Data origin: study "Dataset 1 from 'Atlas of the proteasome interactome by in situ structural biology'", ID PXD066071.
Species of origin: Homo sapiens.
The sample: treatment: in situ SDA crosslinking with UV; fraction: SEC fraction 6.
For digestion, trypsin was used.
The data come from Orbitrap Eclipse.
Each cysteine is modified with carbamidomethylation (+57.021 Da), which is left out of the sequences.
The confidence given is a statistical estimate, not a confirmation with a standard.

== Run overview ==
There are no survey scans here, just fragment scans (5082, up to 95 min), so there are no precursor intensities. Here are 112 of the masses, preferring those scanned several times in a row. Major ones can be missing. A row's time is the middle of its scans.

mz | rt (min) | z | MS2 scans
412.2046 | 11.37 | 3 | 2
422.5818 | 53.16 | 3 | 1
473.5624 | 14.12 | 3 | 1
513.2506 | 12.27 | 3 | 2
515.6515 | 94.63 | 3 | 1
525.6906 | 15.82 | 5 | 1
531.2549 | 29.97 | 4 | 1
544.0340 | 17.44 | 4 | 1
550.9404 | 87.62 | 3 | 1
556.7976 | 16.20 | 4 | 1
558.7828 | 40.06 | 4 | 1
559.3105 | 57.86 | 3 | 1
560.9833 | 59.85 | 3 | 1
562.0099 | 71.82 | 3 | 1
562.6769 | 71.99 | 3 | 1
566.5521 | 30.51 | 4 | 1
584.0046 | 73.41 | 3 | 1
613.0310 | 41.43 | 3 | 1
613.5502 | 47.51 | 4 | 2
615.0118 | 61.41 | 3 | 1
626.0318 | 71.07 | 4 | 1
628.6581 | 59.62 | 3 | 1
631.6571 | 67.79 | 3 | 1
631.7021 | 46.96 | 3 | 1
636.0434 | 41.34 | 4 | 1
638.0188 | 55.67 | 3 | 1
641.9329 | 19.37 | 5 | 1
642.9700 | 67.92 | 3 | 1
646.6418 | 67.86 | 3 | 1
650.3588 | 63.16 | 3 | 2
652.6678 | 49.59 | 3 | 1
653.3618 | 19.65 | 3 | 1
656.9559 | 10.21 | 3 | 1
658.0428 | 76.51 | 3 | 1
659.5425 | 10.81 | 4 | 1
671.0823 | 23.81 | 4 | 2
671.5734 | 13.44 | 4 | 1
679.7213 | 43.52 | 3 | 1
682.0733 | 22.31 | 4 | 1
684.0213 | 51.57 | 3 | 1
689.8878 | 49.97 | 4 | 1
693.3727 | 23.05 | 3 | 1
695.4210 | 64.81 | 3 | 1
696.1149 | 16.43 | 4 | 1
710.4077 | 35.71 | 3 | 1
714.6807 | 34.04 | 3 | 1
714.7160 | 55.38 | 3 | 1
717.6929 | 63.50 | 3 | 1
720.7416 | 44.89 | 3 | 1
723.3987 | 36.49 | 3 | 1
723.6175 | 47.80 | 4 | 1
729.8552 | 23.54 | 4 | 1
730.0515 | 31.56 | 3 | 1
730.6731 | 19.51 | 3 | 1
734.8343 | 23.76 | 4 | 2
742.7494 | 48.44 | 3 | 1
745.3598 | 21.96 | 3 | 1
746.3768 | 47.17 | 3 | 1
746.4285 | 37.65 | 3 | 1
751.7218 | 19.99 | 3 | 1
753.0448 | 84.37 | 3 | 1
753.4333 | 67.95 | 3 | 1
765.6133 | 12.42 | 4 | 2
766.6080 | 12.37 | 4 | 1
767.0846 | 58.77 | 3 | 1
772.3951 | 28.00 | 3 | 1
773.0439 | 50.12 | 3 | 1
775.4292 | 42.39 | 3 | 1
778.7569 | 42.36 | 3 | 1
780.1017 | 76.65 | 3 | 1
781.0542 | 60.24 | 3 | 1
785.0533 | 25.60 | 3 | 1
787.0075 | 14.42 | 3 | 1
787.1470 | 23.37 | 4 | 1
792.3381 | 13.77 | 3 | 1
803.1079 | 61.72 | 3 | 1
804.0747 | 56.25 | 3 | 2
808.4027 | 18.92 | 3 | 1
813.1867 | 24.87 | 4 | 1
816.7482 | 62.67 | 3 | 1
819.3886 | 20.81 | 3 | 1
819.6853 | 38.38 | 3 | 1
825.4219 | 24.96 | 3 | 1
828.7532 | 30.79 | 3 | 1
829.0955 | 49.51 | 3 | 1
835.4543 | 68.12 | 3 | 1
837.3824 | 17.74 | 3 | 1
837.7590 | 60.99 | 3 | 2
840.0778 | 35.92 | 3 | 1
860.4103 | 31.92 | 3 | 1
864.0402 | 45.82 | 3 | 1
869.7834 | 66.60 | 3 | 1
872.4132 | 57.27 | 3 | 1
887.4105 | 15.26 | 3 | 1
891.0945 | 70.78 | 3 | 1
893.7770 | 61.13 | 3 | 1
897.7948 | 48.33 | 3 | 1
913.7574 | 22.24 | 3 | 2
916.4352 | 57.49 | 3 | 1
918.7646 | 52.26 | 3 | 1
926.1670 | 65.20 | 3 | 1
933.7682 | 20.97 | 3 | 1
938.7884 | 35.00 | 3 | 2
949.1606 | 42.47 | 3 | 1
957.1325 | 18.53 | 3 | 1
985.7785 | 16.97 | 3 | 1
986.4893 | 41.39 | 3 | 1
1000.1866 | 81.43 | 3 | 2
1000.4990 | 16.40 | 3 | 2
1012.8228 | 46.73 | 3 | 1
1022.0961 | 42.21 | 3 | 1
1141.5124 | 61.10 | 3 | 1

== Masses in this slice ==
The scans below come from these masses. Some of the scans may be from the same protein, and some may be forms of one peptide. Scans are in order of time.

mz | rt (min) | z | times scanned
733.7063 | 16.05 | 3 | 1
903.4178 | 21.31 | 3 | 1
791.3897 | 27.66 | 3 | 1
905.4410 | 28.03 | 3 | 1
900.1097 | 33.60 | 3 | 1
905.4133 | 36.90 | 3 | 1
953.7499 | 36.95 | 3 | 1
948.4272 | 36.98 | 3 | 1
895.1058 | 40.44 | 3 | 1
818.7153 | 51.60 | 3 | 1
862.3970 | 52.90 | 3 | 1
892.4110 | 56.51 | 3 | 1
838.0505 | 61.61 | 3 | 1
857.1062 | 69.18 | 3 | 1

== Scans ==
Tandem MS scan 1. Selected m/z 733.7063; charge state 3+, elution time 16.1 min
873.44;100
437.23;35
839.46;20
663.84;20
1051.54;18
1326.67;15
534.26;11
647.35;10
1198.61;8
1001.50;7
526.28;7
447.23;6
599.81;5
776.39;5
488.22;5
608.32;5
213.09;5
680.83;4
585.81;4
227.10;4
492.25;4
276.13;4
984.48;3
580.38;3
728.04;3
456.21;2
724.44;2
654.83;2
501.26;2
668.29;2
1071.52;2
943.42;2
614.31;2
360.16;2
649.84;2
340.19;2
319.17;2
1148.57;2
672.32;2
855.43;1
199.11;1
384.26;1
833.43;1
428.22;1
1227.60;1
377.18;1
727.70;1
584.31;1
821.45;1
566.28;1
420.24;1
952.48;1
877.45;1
Possible identities: {"VGVKPVGSDPDFQPELSGAGSR": 0.99}
Explained peaks: 319.17 y3 | 447.23 y5 | 534.26 y6 | 647.35 y7 | 776.39 y8 | 873.44 y9 | 437.23 y9++ | 1001.50 y10 | 501.26 y10++ | 1148.57 y11 | 680.83 y13++ | 384.26 b4 | 580.38 b6 | 724.44 b8 | 839.46 b9 | 420.24 b9++ | 1051.54 b11 | 526.28 b11++ | 1198.61 b12 | 599.81 b12++ | 1326.67 b13 | 663.84 b13++ | 833.43 b16++ | 855.43 y9-H2O | 428.22 y9-H2O++ | 984.48 y10-NH3 | 492.25 y10-H2O++ | 566.28 y11-NH3++ | 672.32 y13-NH3++ | 821.45 b9-H2O | 654.83 b13-H2O++ | 727.70 prec-H2O+++ | 728.04 prec-NH3+++ | 199.11 int PE-CO | 213.09 int DP | 227.10 int PE | 276.13 int FQ | 340.19 int PEL | 360.16 int PDF | 456.21 int PVGSD | 488.22 int PDFQ

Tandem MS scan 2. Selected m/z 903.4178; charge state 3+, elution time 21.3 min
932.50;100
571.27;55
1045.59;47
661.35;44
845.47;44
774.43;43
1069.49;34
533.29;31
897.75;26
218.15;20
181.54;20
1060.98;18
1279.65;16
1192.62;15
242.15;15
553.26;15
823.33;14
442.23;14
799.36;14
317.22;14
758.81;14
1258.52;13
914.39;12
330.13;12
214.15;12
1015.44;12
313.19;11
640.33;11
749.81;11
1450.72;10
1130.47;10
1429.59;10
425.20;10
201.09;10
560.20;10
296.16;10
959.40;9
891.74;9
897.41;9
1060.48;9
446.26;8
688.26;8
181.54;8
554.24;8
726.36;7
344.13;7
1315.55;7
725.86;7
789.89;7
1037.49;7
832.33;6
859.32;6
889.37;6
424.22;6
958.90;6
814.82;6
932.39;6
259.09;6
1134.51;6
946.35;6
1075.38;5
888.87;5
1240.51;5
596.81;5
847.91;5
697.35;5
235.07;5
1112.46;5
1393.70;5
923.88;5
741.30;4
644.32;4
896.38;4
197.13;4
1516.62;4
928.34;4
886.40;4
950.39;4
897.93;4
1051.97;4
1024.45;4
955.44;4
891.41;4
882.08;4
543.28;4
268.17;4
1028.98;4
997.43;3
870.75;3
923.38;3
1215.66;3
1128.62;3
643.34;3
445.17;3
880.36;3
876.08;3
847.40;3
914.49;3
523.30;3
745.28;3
Possible identities: {"QLAEEPMDTDQGNSM[Oxidation]LSAIQSEVAK": 0.99}
Explained peaks: 218.15 y2 | 317.22 y3 | 446.26 y4 | 533.29 y5 | 661.35 y6 | 774.43 y7 | 845.47 y8 | 932.50 y9 | 1045.59 y10 | 523.30 y10++ | 1192.62 y11 | 596.81 y11++ | 1279.65 y12 | 640.33 y12++ | 1393.70 y13 | 697.35 y13++ | 1450.72 y14 | 725.86 y14++ | 789.89 y15++ | 847.40 y16++ | 897.93 y17++ | 955.44 y18++ | 1069.49 y20++ | 242.15 b2 | 313.19 b3 | 442.23 b4 | 571.27 b5 | 799.36 b7 | 914.39 b8 | 1015.44 b9 | 1130.47 b10 | 1258.52 b11 | 1315.55 b12 | 1429.59 b13 | 1516.62 b14 | 643.34 y6-H2O | 644.32 y6-NH3 | 914.49 y9-H2O | 1128.62 y11-CH4SO | 1215.66 y12-CH4SO | 1037.49 y20-CH4SO++ | 1060.48 y20-H2O++ | 1060.98 y20-NH3++ | 296.16 b3-NH3 | 424.22 b4-H2O | 425.20 b4-NH3 | 553.26 b5-H2O | 554.24 b5-NH3 | 896.38 b8-H2O | 997.43 b9-H2O | 1112.46 b10-H2O | 1240.51 b11-H2O | 214.15 a2 | 543.28 a5 | 886.40 a8 | 882.08 prec-CH4SO+++ | 897.41 prec-H2O+++ | 897.75 prec-NH3+++ | 201.09 int AE | 235.07 int SM[Oxidation] | 259.09 int EE | 330.13 int AEE | 344.13 int PMD | 445.17 int PMDT | 560.20 int PMDTD | 688.26 int PMDTDQ | 726.36 y14++ iso1 | 847.91 y16++ iso1

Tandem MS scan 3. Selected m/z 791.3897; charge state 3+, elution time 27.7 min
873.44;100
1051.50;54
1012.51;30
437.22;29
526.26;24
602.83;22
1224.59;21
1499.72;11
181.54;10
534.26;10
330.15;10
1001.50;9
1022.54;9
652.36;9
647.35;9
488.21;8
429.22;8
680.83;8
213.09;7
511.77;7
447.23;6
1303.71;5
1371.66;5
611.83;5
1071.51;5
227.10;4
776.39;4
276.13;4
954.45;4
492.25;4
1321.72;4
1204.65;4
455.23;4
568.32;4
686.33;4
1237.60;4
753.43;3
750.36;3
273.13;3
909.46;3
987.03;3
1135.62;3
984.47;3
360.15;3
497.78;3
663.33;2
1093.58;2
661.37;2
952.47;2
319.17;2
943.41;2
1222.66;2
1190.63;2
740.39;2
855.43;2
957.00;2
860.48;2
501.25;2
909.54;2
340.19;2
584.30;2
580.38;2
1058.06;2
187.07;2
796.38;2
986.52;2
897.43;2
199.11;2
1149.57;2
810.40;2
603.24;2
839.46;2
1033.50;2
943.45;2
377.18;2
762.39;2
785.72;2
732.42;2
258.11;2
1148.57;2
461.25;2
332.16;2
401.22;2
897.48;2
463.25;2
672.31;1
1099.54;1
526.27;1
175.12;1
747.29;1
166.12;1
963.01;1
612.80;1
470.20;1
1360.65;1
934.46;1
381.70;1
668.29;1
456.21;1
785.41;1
Relative to scan 1, the neutral mass is about 173.05 Da heavier. The peaks in common include scan 1's y7, y8, y9, y9++, y10, y10++, y11 and y13++. Moved by the same mass, divided by the ion's charge: that scan's b6 to 753.43 (b7 here), b8 to 897.48 (b9 here), b9 to 1012.51 (b10 here), b11 to 1224.59 (b12 here), b11++ to 612.80 (b12++ here).
Possible identities: {"[Acetyl]-MVGVKPVGSDPDFQPELSGAGSR": 0.99}
Explained peaks: 175.12 y1 | 319.17 y3 | 447.23 y5 | 534.26 y6 | 647.35 y7 | 776.39 y8 | 873.44 y9 | 437.22 y9++ | 1001.50 y10 | 501.25 y10++ | 1148.57 y11 | 1360.65 y13 | 680.83 y13++ | 273.13 b2 | 330.15 b3 | 429.22 b4 | 753.43 b7 | 897.48 b9 | 1012.51 b10 | 1224.59 b12 | 612.80 b12++ | 1371.66 b13 | 686.33 b13++ | 1499.72 b14 | 750.36 b14++ | 855.43 y9-H2O | 984.47 y10-NH3 | 492.25 y10-H2O++ | 672.31 y13-NH3++ | 401.22 a4 | 785.72 prec-NH3+++ | 199.11 int PE-CO | 213.09 int DP | 227.10 int PE | 276.13 int FQ | 340.19 int PEL | 360.15 int PDF | 456.21 int PVGSD | 488.21 int PDFQ | 1149.57 y11 iso1

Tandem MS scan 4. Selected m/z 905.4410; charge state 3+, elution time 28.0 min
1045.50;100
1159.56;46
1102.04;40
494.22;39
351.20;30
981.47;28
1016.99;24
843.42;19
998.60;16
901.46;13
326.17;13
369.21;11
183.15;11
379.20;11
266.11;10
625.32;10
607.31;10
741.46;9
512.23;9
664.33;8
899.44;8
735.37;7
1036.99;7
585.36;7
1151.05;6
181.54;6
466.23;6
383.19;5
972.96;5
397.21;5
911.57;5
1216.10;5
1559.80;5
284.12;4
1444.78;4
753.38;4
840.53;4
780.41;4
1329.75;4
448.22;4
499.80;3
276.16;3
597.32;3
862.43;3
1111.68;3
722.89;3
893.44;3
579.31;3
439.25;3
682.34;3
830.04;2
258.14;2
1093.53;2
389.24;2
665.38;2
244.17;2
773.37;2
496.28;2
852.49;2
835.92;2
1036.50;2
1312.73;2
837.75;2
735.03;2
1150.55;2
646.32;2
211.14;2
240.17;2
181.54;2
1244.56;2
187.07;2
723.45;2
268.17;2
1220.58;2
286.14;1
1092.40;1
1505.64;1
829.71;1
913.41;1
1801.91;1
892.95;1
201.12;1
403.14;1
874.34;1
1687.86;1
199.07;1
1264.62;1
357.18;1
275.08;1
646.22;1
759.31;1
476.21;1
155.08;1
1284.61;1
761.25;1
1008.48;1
Possible identities: {"EGPIDLGACNQDDW[Dioxidation]ISAVRPVIEK": 0.90}
Explained peaks: 276.16 y2 | 389.24 y3 | 585.36 y5 | 741.46 y6 | 840.53 y7 | 911.57 y8 | 998.60 y9 | 499.80 y9++ | 1111.68 y10 | 1329.75 y11 | 665.38 y11++ | 1444.78 y12 | 722.89 y12++ | 1559.80 y13 | 780.41 y13++ | 1687.86 y14 | 1801.91 y15 | 901.46 y15++ | 981.47 y16++ | 1016.99 y17++ | 1045.50 y18++ | 1102.04 y19++ | 1159.56 y20++ | 1216.10 y21++ | 1264.62 y22++ | 843.42 y22+++ | 862.43 y23+++ | 187.07 b2 | 284.12 b3 | 397.21 b4 | 512.23 b5 | 625.32 b6 | 682.34 b7 | 753.38 b8 | 913.41 b9 | 1284.61 b23++ | 258.14 y2-H2O | 723.45 y6-H2O | 1312.73 y11-NH3 | 835.92 y14-NH3++ | 892.95 y15-NH3++ | 972.96 y16-NH3++ | 1008.48 y17-NH3++ | 1036.50 y18-H2O++ | 1036.99 y18-NH3++ | 1093.53 y19-NH3++ | 1150.55 y20-H2O++ | 1151.05 y20-NH3++ | 266.11 b3-H2O | 379.20 b4-H2O | 494.22 b5-H2O | 607.31 b6-H2O | 664.33 b7-H2O | 735.37 b8-H2O | 369.21 a4 | 597.32 a6 | 899.44 prec-H2O+++ | 155.08 int GP | 183.15 int PI-CO | 201.12 int IS | 211.14 int PI | 268.17 int GPI | 275.08 int CN | 286.14 int DLG | 326.17 int PID | 357.18 int DLGA | 383.19 int GPID | 403.14 int CNQ | 439.25 int PIDL | 496.28 int PIDLG

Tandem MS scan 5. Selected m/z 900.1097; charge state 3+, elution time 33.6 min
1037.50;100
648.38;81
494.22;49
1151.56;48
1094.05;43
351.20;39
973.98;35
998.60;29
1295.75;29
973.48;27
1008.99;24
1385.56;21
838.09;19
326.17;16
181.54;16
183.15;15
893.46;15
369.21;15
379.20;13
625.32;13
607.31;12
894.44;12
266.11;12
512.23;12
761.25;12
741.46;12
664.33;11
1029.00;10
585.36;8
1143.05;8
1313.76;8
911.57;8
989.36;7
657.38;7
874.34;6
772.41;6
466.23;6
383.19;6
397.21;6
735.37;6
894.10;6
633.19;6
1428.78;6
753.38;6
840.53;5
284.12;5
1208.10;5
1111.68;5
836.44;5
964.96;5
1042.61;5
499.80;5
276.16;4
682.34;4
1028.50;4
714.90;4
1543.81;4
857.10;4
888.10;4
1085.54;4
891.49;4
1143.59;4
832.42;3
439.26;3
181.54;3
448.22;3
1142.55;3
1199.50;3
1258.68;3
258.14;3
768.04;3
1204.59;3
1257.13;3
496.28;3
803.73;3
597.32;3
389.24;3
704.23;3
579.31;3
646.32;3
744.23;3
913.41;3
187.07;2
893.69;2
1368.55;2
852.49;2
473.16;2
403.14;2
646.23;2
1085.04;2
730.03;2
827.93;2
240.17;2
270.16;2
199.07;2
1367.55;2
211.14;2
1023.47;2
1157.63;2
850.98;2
Against scan 4, this peptide measures about 15.99 Da lighter. Shared peaks include scan 4's y3, y5, y6, y7, y8, y9, y9++ and y10. Moved by the same mass, divided by the ion's charge: that scan's y11 to 1313.76, y11++ to 657.38, y12 to 1428.78, y12++ to 714.90, y13 to 1543.81.
Possible identities: {"EGPIDLGACNQDDW[Oxidation]ISAVRPVIEK": 0.90}
Explained peaks: 276.16 y2 | 389.24 y3 | 585.36 y5 | 741.46 y6 | 840.53 y7 | 911.57 y8 | 998.60 y9 | 499.80 y9++ | 1111.68 y10 | 1313.76 y11 | 657.38 y11++ | 1428.78 y12 | 714.90 y12++ | 1543.81 y13 | 772.41 y13++ | 836.44 y14++ | 893.46 y15++ | 973.48 y16++ | 1008.99 y17++ | 1037.50 y18++ | 1094.05 y19++ | 1151.56 y20++ | 1208.10 y21++ | 838.09 y22+++ | 857.10 y23+++ | 187.07 b2 | 284.12 b3 | 397.21 b4 | 512.23 b5 | 625.32 b6 | 682.34 b7 | 753.38 b8 | 913.41 b9 | 1385.56 b13 | 258.14 y2-H2O | 1295.75 y11-H2O | 648.38 y11-H2O++ | 827.93 y14-NH3++ | 964.96 y16-NH3++ | 1028.50 y18-H2O++ | 1029.00 y18-NH3++ | 1085.04 y19-H2O++ | 1085.54 y19-NH3++ | 1142.55 y20-H2O++ | 1143.05 y20-NH3++ | 266.11 b3-H2O | 379.20 b4-H2O | 494.22 b5-H2O | 607.31 b6-H2O | 664.33 b7-H2O | 735.37 b8-H2O | 1367.55 b13-H2O | 369.21 a4 | 597.32 a6 | 894.10 prec-H2O+++ | 894.44 prec-NH3+++ | 183.15 int PI-CO | 211.14 int PI | 326.17 int PID | 383.19 int GPID | 403.14 int CNQ | 439.26 int PIDL | 473.16 int NQDD | 496.28 int PIDLG | 973.98 y16++ iso1 | 1368.55 b13-H2O iso1

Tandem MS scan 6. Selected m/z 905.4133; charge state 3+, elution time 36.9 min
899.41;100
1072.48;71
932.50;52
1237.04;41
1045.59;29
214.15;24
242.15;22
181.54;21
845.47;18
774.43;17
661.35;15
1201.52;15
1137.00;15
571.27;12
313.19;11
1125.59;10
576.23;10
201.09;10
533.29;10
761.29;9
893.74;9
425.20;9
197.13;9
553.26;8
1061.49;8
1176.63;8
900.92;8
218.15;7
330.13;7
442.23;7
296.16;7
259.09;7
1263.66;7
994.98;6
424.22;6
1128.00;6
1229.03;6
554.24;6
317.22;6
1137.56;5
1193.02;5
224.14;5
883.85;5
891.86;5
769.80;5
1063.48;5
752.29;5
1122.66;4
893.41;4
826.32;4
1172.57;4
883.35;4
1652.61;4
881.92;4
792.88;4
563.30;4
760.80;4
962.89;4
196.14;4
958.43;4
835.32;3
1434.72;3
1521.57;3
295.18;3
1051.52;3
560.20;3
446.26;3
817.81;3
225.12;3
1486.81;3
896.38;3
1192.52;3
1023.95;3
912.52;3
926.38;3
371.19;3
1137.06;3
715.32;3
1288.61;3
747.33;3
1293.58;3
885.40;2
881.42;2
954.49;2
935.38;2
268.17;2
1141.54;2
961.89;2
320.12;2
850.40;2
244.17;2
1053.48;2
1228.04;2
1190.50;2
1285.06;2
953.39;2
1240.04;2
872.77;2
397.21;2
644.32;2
Against scan 2, this peptide measures about 5.99 Da heavier. Recurring here: that scan's y3, y4, y5, y6, y7, y8, y9 and y10. Shifted by that mass, divided by the ion's charge: scan 2's y16++ to 850.40, y17++ to 900.92, y18++ to 958.43, y20++ to 1072.48.
Possible identities: {"QLAEEPMDTDQGNSMLSAIQSEVAK and a sodium ion in place of a proton (+21.982 Da), position not fixed by the fragments": 0.90}
Explained peaks: 218.15 y2 | 317.22 y3 | 446.26 y4 | 533.29 y5 | 661.35 y6 | 774.43 y7 | 845.47 y8 | 932.50 y9 | 1045.59 y10 | 1176.63 y11 | 1263.66 y12 | 1434.72 y14 | 850.40 y16++ | 900.92 y17++ | 958.43 y18++ | 1023.95 y19++ | 1072.48 y20++ | 1137.00 y21++ | 1201.52 y22++ | 1237.04 y23++ | 1293.58 y24++ | 242.15 b2 | 313.19 b3 | 442.23 b4 | 571.27 b5 | 644.32 y6-NH3 | 1063.48 y20-H2O++ | 1128.00 y21-H2O++ | 1192.52 y22-H2O++ | 1193.02 y22-NH3++ | 1228.04 y23-H2O++ | 1285.06 y24-NH3++ | 224.14 b2-H2O | 225.12 b2-NH3 | 295.18 b3-H2O | 296.16 b3-NH3 | 424.22 b4-H2O | 425.20 b4-NH3 | 553.26 b5-H2O | 554.24 b5-NH3 | 896.38 b8-H2O | 1521.57 b14-NH3 | 1652.61 b15-NH3 | 214.15 a2 | 899.41 prec-H2O+++ | 201.09 int AE | 259.09 int EE | 330.13 int AEE

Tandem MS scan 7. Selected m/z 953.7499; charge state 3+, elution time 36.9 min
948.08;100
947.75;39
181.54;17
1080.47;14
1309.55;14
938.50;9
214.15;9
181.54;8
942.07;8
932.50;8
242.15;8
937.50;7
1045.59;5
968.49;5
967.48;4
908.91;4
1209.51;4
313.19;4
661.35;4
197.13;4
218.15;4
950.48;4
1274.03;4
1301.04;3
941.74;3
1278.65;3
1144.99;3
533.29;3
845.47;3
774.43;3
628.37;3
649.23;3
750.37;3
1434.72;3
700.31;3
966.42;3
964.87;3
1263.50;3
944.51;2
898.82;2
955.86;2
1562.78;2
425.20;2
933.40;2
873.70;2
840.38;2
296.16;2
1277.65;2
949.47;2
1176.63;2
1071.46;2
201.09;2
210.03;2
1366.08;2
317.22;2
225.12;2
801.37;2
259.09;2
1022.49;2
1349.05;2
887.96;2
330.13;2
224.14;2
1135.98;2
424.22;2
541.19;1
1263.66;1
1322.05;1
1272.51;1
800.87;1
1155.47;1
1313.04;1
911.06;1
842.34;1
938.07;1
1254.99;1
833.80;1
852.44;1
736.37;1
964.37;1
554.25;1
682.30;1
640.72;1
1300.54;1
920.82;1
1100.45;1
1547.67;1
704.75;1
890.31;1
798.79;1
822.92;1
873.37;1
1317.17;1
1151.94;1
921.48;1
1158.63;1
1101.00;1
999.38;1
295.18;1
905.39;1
Possible identities: {"QLAEEEPMDTDQGNSMLSAIQSEVAK with a calcium ion in place of two protons (+37.947 Da) (unlocalised)": 0.90}
Explained peaks: 218.15 y2 | 317.22 y3 | 533.29 y5 | 661.35 y6 | 774.43 y7 | 845.47 y8 | 932.50 y9 | 1045.59 y10 | 1176.63 y11 | 1263.66 y12 | 1434.72 y14 | 1562.78 y15 | 966.42 y18++ | 1080.47 y20++ | 1144.99 y21++ | 1209.51 y22++ | 1274.03 y23++ | 1309.55 y24++ | 873.37 y24+++ | 1366.08 y25++ | 911.06 y25+++ | 242.15 b2 | 313.19 b3 | 700.31 b6 | 1158.63 y11-H2O | 1071.46 y20-H2O++ | 1135.98 y21-H2O++ | 1300.54 y24-H2O++ | 1301.04 y24-NH3++ | 224.14 b2-H2O | 225.12 b2-NH3 | 295.18 b3-H2O | 296.16 b3-NH3 | 424.22 b4-H2O | 425.20 b4-NH3 | 554.25 b5-NH3 | 682.30 b6-H2O | 214.15 a2 | 947.75 prec-H2O+++ | 948.08 prec-NH3+++ | 201.09 int AE | 259.09 int EE | 330.13 int AEE | 873.70 y24+++ iso1

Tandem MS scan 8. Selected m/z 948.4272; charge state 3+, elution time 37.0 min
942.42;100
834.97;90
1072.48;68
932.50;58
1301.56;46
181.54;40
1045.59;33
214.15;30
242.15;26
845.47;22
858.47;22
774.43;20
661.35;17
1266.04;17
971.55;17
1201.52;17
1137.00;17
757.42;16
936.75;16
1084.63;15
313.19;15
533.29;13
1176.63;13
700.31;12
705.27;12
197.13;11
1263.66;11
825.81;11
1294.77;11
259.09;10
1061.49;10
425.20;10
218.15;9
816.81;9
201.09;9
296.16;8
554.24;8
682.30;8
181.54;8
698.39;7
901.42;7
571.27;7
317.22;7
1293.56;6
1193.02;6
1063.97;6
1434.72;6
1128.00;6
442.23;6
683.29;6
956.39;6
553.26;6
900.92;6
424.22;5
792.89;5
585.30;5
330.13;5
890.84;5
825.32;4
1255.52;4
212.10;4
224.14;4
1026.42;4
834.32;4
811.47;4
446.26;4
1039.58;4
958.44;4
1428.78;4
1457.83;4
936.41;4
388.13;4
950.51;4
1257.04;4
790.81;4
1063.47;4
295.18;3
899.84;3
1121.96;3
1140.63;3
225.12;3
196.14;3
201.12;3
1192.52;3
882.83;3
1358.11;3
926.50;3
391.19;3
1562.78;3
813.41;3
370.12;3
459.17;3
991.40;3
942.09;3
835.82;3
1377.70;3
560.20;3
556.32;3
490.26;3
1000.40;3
Against scan 7, the neutral mass is about 15.97 Da lighter. The peaks in common include scan 7's y7, y8, y9, y10, y11, y12, y14 and y15. Moved by the same mass, divided by the ion's charge: scan 7's y18++ to 958.44, y20++ to 1072.48, y21++ to 1137.00, y22++ to 1201.52, y23++ to 1266.04.
Possible identities: {"QLAEEEPMDTDQGNSMLSAIQSEVAK + a sodium ion in place of a proton (+21.982 Da) (site open)": 0.90}
Explained peaks: 218.15 y2 | 317.22 y3 | 446.26 y4 | 533.29 y5 | 661.35 y6 | 774.43 y7 | 845.47 y8 | 932.50 y9 | 1045.59 y10 | 1176.63 y11 | 1263.66 y12 | 1377.70 y13 | 1434.72 y14 | 1562.78 y15 | 900.92 y17++ | 958.44 y18++ | 1072.48 y20++ | 1137.00 y21++ | 1201.52 y22++ | 1266.04 y23++ | 1301.56 y24++ | 1358.11 y25++ | 242.15 b2 | 313.19 b3 | 442.23 b4 | 571.27 b5 | 700.31 b6 | 201.12 y2-NH3 | 1063.47 y20-H2O++ | 1063.97 y20-NH3++ | 1128.00 y21-H2O++ | 1192.52 y22-H2O++ | 1193.02 y22-NH3++ | 1257.04 y23-H2O++ | 224.14 b2-H2O | 225.12 b2-NH3 | 295.18 b3-H2O | 296.16 b3-NH3 | 424.22 b4-H2O | 425.20 b4-NH3 | 553.26 b5-H2O | 554.24 b5-NH3 | 682.30 b6-H2O | 683.29 b6-NH3 | 214.15 a2 | 942.42 prec-H2O+++ | 201.09 int AE | 259.09 int EE | 330.13 int AEE | 370.12 int EEE-H2O | 388.13 int EEE | 459.17 int AEEE | 901.42 y17++ iso1

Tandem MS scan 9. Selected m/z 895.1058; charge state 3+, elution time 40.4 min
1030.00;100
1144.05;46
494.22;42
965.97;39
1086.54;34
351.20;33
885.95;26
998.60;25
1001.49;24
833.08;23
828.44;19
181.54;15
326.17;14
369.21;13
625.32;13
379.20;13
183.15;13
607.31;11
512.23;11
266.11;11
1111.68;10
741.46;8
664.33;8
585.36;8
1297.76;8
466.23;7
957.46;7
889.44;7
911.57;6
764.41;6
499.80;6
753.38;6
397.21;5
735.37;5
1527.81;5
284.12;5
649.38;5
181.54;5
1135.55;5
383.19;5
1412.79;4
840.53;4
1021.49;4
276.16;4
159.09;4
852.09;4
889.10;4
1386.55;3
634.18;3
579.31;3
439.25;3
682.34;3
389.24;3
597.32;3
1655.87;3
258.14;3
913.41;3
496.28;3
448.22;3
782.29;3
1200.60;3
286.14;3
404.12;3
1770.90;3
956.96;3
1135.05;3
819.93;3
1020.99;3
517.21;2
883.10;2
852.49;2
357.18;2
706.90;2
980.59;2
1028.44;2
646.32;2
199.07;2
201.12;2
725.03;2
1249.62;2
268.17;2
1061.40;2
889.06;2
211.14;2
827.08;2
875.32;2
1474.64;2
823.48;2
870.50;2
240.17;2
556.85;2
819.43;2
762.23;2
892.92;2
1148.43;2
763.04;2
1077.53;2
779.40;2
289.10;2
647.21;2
Compared with scan 5, the neutral mass is about 15.01 Da lighter. Shared peaks include that scan's y3, y5, y6, y7, y8, y9, y9++ and y10. Moved by the same mass, divided by the ion's charge: scan 5's y15++ to 885.95, y16++ to 965.97, y17++ to 1001.49, y18++ to 1030.00, y19++ to 1086.54.
Possible identities: {"EGPIDLGACN[Deamidated]QDDWISAVRPVIEK": 0.99}
Explained peaks: 276.16 y2 | 389.24 y3 | 585.36 y5 | 741.46 y6 | 840.53 y7 | 911.57 y8 | 998.60 y9 | 499.80 y9++ | 1111.68 y10 | 1297.76 y11 | 649.38 y11++ | 1412.79 y12 | 706.90 y12++ | 1527.81 y13 | 764.41 y13++ | 1655.87 y14 | 828.44 y14++ | 1770.90 y15 | 885.95 y15++ | 965.97 y16++ | 1001.49 y17++ | 1030.00 y18++ | 1086.54 y19++ | 1144.05 y20++ | 1200.60 y21++ | 833.08 y22+++ | 852.09 y23+++ | 284.12 b3 | 397.21 b4 | 512.23 b5 | 625.32 b6 | 682.34 b7 | 753.38 b8 | 913.41 b9 | 1028.44 b10 | 1386.55 b13 | 258.14 y2-H2O | 980.59 y9-H2O | 819.43 y14-H2O++ | 819.93 y14-NH3++ | 956.96 y16-H2O++ | 957.46 y16-NH3++ | 1020.99 y18-H2O++ | 1021.49 y18-NH3++ | 1077.53 y19-H2O++ | 1135.05 y20-H2O++ | 1135.55 y20-NH3++ | 266.11 b3-H2O | 379.20 b4-H2O | 494.22 b5-H2O | 607.31 b6-H2O | 664.33 b7-H2O | 735.37 b8-H2O | 369.21 a4 | 597.32 a6 | 889.10 prec-H2O+++ | 889.44 prec-NH3+++ | 183.15 int PI-CO | 201.12 int IS | 211.14 int PI | 268.17 int GPI | 286.14 int DLG | 289.10 int GAC | 326.17 int PID | 357.18 int DLGA | 383.19 int GPID | 404.12 int CN[Deamidated]Q | 439.25 int PIDL | 496.28 int PIDLG | 159.09 W immonium

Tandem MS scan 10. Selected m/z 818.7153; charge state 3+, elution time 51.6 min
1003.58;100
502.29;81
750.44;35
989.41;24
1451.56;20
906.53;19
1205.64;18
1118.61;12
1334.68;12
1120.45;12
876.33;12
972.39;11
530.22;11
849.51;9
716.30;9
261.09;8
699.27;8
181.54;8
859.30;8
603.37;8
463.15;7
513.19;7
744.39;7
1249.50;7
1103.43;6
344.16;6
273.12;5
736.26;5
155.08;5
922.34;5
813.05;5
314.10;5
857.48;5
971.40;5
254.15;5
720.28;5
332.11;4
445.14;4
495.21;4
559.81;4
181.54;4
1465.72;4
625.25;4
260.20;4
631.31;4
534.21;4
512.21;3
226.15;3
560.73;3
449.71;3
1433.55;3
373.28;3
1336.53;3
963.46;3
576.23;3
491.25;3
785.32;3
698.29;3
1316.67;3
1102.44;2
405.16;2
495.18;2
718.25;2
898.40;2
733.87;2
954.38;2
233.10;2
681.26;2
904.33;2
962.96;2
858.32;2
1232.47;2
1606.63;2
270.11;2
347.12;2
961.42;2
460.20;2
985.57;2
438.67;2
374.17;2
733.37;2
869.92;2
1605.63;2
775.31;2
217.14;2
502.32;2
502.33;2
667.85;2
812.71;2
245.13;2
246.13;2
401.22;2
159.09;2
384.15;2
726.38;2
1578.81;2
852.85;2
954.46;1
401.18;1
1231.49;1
Possible identities: {"TGNAGEWCLMESDPGVFTELIK": 0.99}
Explained peaks: 260.20 y2 | 373.28 y3 | 502.32 y4 | 603.37 y5 | 750.44 y6 | 849.51 y7 | 906.53 y8 | 1003.58 y9 | 502.29 y9++ | 1118.61 y10 | 559.81 y10++ | 1205.64 y11 | 1334.68 y12 | 667.85 y12++ | 1465.72 y13 | 733.37 y13++ | 1578.81 y14 | 869.92 y15++ | 962.96 y16++ | 273.12 b3 | 344.16 b4 | 401.18 b5 | 530.22 b6 | 716.30 b7 | 876.33 b8 | 989.41 b9 | 1120.45 b10 | 1249.50 b11 | 1336.53 b12 | 1451.56 b13 | 1605.63 b15 | 985.57 y9-H2O | 1316.67 y12-H2O | 954.46 y16-NH3++ | 384.15 b5-NH3 | 512.21 b6-H2O | 513.19 b6-NH3 | 698.29 b7-H2O | 699.27 b7-NH3 | 858.32 b8-H2O | 859.30 b8-NH3 | 971.40 b9-H2O | 972.39 b9-NH3 | 1102.44 b10-H2O | 1103.43 b10-NH3 | 1231.49 b11-H2O | 1232.47 b11-NH3 | 1433.55 b13-H2O | 961.42 a9 | 812.71 prec-H2O+++ | 813.05 prec-NH3+++ | 155.08 int PG | 217.14 int LM-CO | 233.10 int ME-CO | 245.13 int LM | 254.15 int PGV | 261.09 int ME | 270.11 int DPG | 314.10 int ESD-H2O | 332.11 int ESD | 347.12 int WC | 374.17 int LME | 401.22 int PGVF | 405.16 int CLM | 460.20 int WCL | 463.15 int MESD | 491.25 int FTEL | 534.21 int CLME | 631.31 int PGVFTE | 159.09 W immonium | 733.87 y13++ iso1 | 963.46 y16++ iso1 | 1606.63 b15 iso1

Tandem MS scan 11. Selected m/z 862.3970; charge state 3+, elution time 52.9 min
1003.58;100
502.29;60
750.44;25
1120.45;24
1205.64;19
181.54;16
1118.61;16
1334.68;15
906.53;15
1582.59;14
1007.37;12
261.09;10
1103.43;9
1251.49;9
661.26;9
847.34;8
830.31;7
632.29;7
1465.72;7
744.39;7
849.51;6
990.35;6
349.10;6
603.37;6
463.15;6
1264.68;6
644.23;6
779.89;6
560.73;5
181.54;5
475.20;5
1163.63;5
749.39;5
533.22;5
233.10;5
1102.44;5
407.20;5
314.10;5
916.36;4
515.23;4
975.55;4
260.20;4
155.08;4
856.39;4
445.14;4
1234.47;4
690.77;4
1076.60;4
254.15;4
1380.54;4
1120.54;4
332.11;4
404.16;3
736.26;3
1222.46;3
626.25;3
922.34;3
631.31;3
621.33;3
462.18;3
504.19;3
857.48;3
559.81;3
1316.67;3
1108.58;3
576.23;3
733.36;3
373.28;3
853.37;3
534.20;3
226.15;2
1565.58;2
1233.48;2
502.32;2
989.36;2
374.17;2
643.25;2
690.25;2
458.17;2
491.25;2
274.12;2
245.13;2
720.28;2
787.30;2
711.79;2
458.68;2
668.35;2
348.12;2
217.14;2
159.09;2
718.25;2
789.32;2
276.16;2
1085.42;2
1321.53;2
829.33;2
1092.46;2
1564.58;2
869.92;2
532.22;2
Against scan 10, the neutral mass is about 131.05 Da heavier. Recurring here: scan 10's y9++, y10, y10++, y11, y12, y13, y13++ and y15++. Moved by the same mass: that scan's b3 to 404.16 (b4 here), b4 to 475.20 (b5 here), b5 to 532.22 (b6 here), b6 to 661.26 (b7 here), b7 to 847.34 (b8 here).
Possible identities: {"MTGNAGEWCLMESDPGVFTELIK": 0.99}
Explained peaks: 260.20 y2 | 373.28 y3 | 502.32 y4 | 603.37 y5 | 750.44 y6 | 849.51 y7 | 906.53 y8 | 1003.58 y9 | 502.29 y9++ | 1118.61 y10 | 559.81 y10++ | 1205.64 y11 | 1334.68 y12 | 1465.72 y13 | 733.36 y13++ | 869.92 y15++ | 233.10 b2 | 404.16 b4 | 475.20 b5 | 532.22 b6 | 661.26 b7 | 847.34 b8 | 1007.37 b9 | 1120.45 b10 | 1251.49 b11 | 1380.54 b12 | 1582.59 b14 | 1316.67 y12-H2O | 458.17 b5-NH3 | 643.25 b7-H2O | 644.23 b7-NH3 | 829.33 b8-H2O | 830.31 b8-NH3 | 989.36 b9-H2O | 990.35 b9-NH3 | 1102.44 b10-H2O | 1103.43 b10-NH3 | 1233.48 b11-H2O | 1234.47 b11-NH3 | 1564.58 b14-H2O | 1092.46 a10 | 856.39 prec-H2O+++ | 155.08 int PG | 217.14 int LM-CO | 245.13 int LM | 254.15 int PGV | 261.09 int ME | 274.12 int CL | 314.10 int ESD-H2O | 332.11 int ESD | 348.12 int MES | 374.17 int LME | 463.15 int MESD | 491.25 int FTEL | 534.20 int CLME | 631.31 int PGVFTE | 159.09 W immonium | 1565.58 b14-H2O iso1

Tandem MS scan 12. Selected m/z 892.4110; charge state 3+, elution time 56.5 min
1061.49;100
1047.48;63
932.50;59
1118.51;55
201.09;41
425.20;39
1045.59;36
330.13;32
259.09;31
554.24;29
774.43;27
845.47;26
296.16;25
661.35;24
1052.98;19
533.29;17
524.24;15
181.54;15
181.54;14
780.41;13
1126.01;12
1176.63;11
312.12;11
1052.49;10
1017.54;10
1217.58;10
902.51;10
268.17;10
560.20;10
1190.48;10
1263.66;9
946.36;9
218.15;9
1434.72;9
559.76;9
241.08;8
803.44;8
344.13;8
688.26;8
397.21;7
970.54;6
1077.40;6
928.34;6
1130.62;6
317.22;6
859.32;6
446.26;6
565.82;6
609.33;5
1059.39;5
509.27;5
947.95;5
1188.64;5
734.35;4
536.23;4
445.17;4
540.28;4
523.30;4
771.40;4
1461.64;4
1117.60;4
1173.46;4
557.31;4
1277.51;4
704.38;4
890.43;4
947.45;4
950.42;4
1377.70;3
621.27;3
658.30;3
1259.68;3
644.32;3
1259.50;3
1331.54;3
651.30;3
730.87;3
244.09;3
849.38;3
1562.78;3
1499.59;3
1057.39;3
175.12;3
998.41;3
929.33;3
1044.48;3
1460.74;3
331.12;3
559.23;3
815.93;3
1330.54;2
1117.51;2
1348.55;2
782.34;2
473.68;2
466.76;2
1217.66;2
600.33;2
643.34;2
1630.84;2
Relative to scan 2, the neutral mass is about 33.02 Da lighter. The peaks in common include that scan's y4, y5, y6, y7, y8, y9, y10 and y10++.
Possible identities: {"[Gln->pyro-Glu]-QLAEEPMDTDQGNSMLSAIQSEVAK": 0.99}
Explained peaks: 218.15 y2 | 317.22 y3 | 446.26 y4 | 533.29 y5 | 661.35 y6 | 774.43 y7 | 845.47 y8 | 932.50 y9 | 466.76 y9++ | 1045.59 y10 | 523.30 y10++ | 1176.63 y11 | 1263.66 y12 | 1377.70 y13 | 1434.72 y14 | 1562.78 y15 | 947.45 y18++ | 1061.49 y20++ | 1126.01 y21++ | 296.16 b3 | 425.20 b4 | 554.24 b5 | 651.30 b6 | 782.34 b7 | 998.41 b9 | 1499.59 b14 | 643.34 y6-H2O | 644.32 y6-NH3 | 1052.49 y20-H2O++ | 1052.98 y20-NH3++ | 1117.51 y21-NH3++ | 536.23 b5-H2O | 268.17 a3 | 397.21 a4 | 201.09 int AE | 241.08 int EE-H2O | 244.09 int DQ | 259.09 int EE | 312.12 int AEE-H2O | 330.13 int AEE | 344.13 int PMD | 445.17 int PMDT | 560.20 int PMDTD | 688.26 int PMDTDQ | 947.95 y18++ iso1

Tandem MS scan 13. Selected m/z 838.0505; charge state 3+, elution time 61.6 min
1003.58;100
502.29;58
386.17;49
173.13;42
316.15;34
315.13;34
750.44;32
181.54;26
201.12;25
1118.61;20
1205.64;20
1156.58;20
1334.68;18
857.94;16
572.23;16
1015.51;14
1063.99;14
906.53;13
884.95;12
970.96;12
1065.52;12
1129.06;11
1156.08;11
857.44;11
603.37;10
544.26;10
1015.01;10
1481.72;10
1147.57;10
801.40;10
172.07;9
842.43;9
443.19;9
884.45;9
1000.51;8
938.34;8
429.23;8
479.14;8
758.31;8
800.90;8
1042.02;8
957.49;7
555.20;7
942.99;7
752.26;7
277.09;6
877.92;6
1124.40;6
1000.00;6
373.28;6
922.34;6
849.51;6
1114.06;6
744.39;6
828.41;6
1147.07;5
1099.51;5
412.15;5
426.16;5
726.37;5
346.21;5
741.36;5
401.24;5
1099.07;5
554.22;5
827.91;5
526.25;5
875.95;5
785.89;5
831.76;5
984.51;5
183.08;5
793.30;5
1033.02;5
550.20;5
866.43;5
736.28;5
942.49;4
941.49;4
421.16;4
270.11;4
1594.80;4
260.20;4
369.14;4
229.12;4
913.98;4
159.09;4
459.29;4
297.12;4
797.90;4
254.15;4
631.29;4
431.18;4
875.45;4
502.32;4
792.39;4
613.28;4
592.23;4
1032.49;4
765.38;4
Against scan 10, the neutral mass is about 58.01 Da heavier. Recurring here: that scan's y6, y7, y8, y9, y9++, y10, y11 and y12.
Possible identities: {"[Acetyl]-TGNAGEWCLM[Oxidation]ESDPGVFTELIK": 0.99}
Explained peaks: 260.20 y2 | 373.28 y3 | 502.32 y4 | 603.37 y5 | 750.44 y6 | 849.51 y7 | 906.53 y8 | 1003.58 y9 | 502.29 y9++ | 1118.61 y10 | 1205.64 y11 | 1334.68 y12 | 1481.72 y13 | 741.36 y13++ | 1594.80 y14 | 797.90 y14++ | 877.92 y15++ | 970.96 y16++ | 1063.99 y18++ | 1099.51 y19++ | 315.13 b3 | 386.17 b4 | 443.19 b5 | 572.23 b6 | 758.31 b7 | 183.08 b2-H2O | 297.12 b3-H2O | 369.14 b4-NH3 | 426.16 b5-NH3 | 554.22 b6-H2O | 555.20 b6-NH3 | 172.07 int GN | 254.15 int PGV | 270.11 int DPG | 277.09 int M[Oxidation]E | 421.16 int CLM[Oxidation] | 479.14 int M[Oxidation]ESD | 550.20 int CLM[Oxidation]E | 159.09 W immonium

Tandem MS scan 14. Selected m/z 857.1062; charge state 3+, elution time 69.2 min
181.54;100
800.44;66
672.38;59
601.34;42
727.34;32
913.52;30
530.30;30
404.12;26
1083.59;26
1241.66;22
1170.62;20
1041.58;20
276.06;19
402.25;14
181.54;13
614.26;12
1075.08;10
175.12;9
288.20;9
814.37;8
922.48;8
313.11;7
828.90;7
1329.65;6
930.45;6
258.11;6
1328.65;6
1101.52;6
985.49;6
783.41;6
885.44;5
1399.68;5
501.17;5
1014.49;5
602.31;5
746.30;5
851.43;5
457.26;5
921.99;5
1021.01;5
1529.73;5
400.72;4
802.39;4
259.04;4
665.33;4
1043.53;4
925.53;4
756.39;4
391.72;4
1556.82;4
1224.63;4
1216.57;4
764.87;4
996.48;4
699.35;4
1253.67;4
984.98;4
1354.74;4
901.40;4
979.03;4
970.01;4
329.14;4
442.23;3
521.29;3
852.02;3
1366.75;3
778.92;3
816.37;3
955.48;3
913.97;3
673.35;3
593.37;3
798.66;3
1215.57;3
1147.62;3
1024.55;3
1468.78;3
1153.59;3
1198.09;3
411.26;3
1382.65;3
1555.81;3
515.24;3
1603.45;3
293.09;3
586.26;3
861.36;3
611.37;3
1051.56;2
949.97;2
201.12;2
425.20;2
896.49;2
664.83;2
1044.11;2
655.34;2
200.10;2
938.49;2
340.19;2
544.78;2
Possible identities: {"DCQPLLSSLSNLAEQLQAAQNLR": 0.99}
Explained peaks: 175.12 y1 | 288.20 y2 | 402.25 y3 | 530.30 y4 | 601.34 y5 | 672.38 y6 | 800.44 y7 | 400.72 y7++ | 913.52 y8 | 457.26 y8++ | 1041.58 y9 | 521.29 y9++ | 1170.62 y10 | 1241.66 y11 | 1354.74 y12 | 1468.78 y13 | 1555.81 y14 | 921.99 y17++ | 1083.59 y20++ | 1147.62 y21++ | 276.06 b2 | 404.12 b3 | 501.17 b4 | 614.26 b5 | 727.34 b6 | 814.37 b7 | 901.40 b8 | 1014.49 b9 | 1101.52 b10 | 1215.57 b11 | 1328.65 b12 | 1399.68 b13 | 783.41 y7-NH3 | 896.49 y8-NH3 | 1024.55 y9-NH3 | 1153.59 y10-NH3 | 1224.63 y11-NH3 | 970.01 y18-NH3++ | 1075.08 y20-NH3++ | 996.48 b9-H2O | 1382.65 b13-NH3 | 586.26 a5 | 699.35 a6 | 851.43 prec-NH3+++ | 200.10 int QA | 201.12 int LS | 258.11 int EQ | 329.14 int AEQ | 411.26 int PLLS | 442.23 int LAEQ | 611.37 int PLLSSL | 922.48 y17++ iso1 | 1216.57 b11 iso1 | 1329.65 b12 iso1 | 1556.82 y14 iso1

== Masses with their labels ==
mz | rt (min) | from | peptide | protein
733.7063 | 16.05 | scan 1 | VGVKPVGSDPDFQPELSGAGSR | TXNL1
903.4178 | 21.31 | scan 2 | QLAEEPMDTDQGNSM[Oxidation]LSAIQSEVAK | a variant or close relative of UCHL5
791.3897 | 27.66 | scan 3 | [Acetyl]-MVGVKPVGSDPDFQPELSGAGSR | TXNL1
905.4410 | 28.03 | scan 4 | EGPIDLGACNQDDW[Dioxidation]ISAVRPVIEK | UCHL5
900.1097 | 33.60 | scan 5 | EGPIDLGACNQDDW[Oxidation]ISAVRPVIEK | UCHL5
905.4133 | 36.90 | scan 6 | QLAEEPMDTDQGNSMLSAIQSEVAK with a sodium ion in place of a proton (+21.982 Da) (unlocalised) | a variant or close relative of UCHL5
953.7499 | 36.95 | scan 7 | QLAEEEPMDTDQGNSMLSAIQSEVAK, carrying a calcium ion in place of two protons (+37.947 Da) at an undetermined site | UCHL5
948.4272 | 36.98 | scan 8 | QLAEEEPMDTDQGNSMLSAIQSEVAK plus a sodium ion in place of a proton (+21.982 Da), site not determined | UCHL5
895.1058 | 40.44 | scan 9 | EGPIDLGACN[Deamidated]QDDWISAVRPVIEK | UCHL5
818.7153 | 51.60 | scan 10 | TGNAGEWCLMESDPGVFTELIK | UCHL5
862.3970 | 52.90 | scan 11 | MTGNAGEWCLMESDPGVFTELIK | UCHL5
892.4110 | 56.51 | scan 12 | [Gln->pyro-Glu]-QLAEEPMDTDQGNSMLSAIQSEVAK | a variant or close relative of UCHL5
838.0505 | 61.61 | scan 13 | [Acetyl]-TGNAGEWCLM[Oxidation]ESDPGVFTELIK | UCHL5
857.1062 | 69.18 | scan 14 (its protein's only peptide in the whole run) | DCQPLLSSLSNLAEQLQAAQNLR | AIRIM (rests on one peptide)

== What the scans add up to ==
- Scans 1 and 3: 2 peptides of Thioredoxin-like protein 1 (TXNL1, O43396). These scans cover residues 1-23 of its 289 residues.
- Scans 2, 4, 5, 6, 7, 8, 9, 10, 11, 12 and 13: 5 peptides of Ubiquitin carboxyl-terminal hydrolase isozyme L5 (UCHL5, Q9Y5K5) or of its close relatives.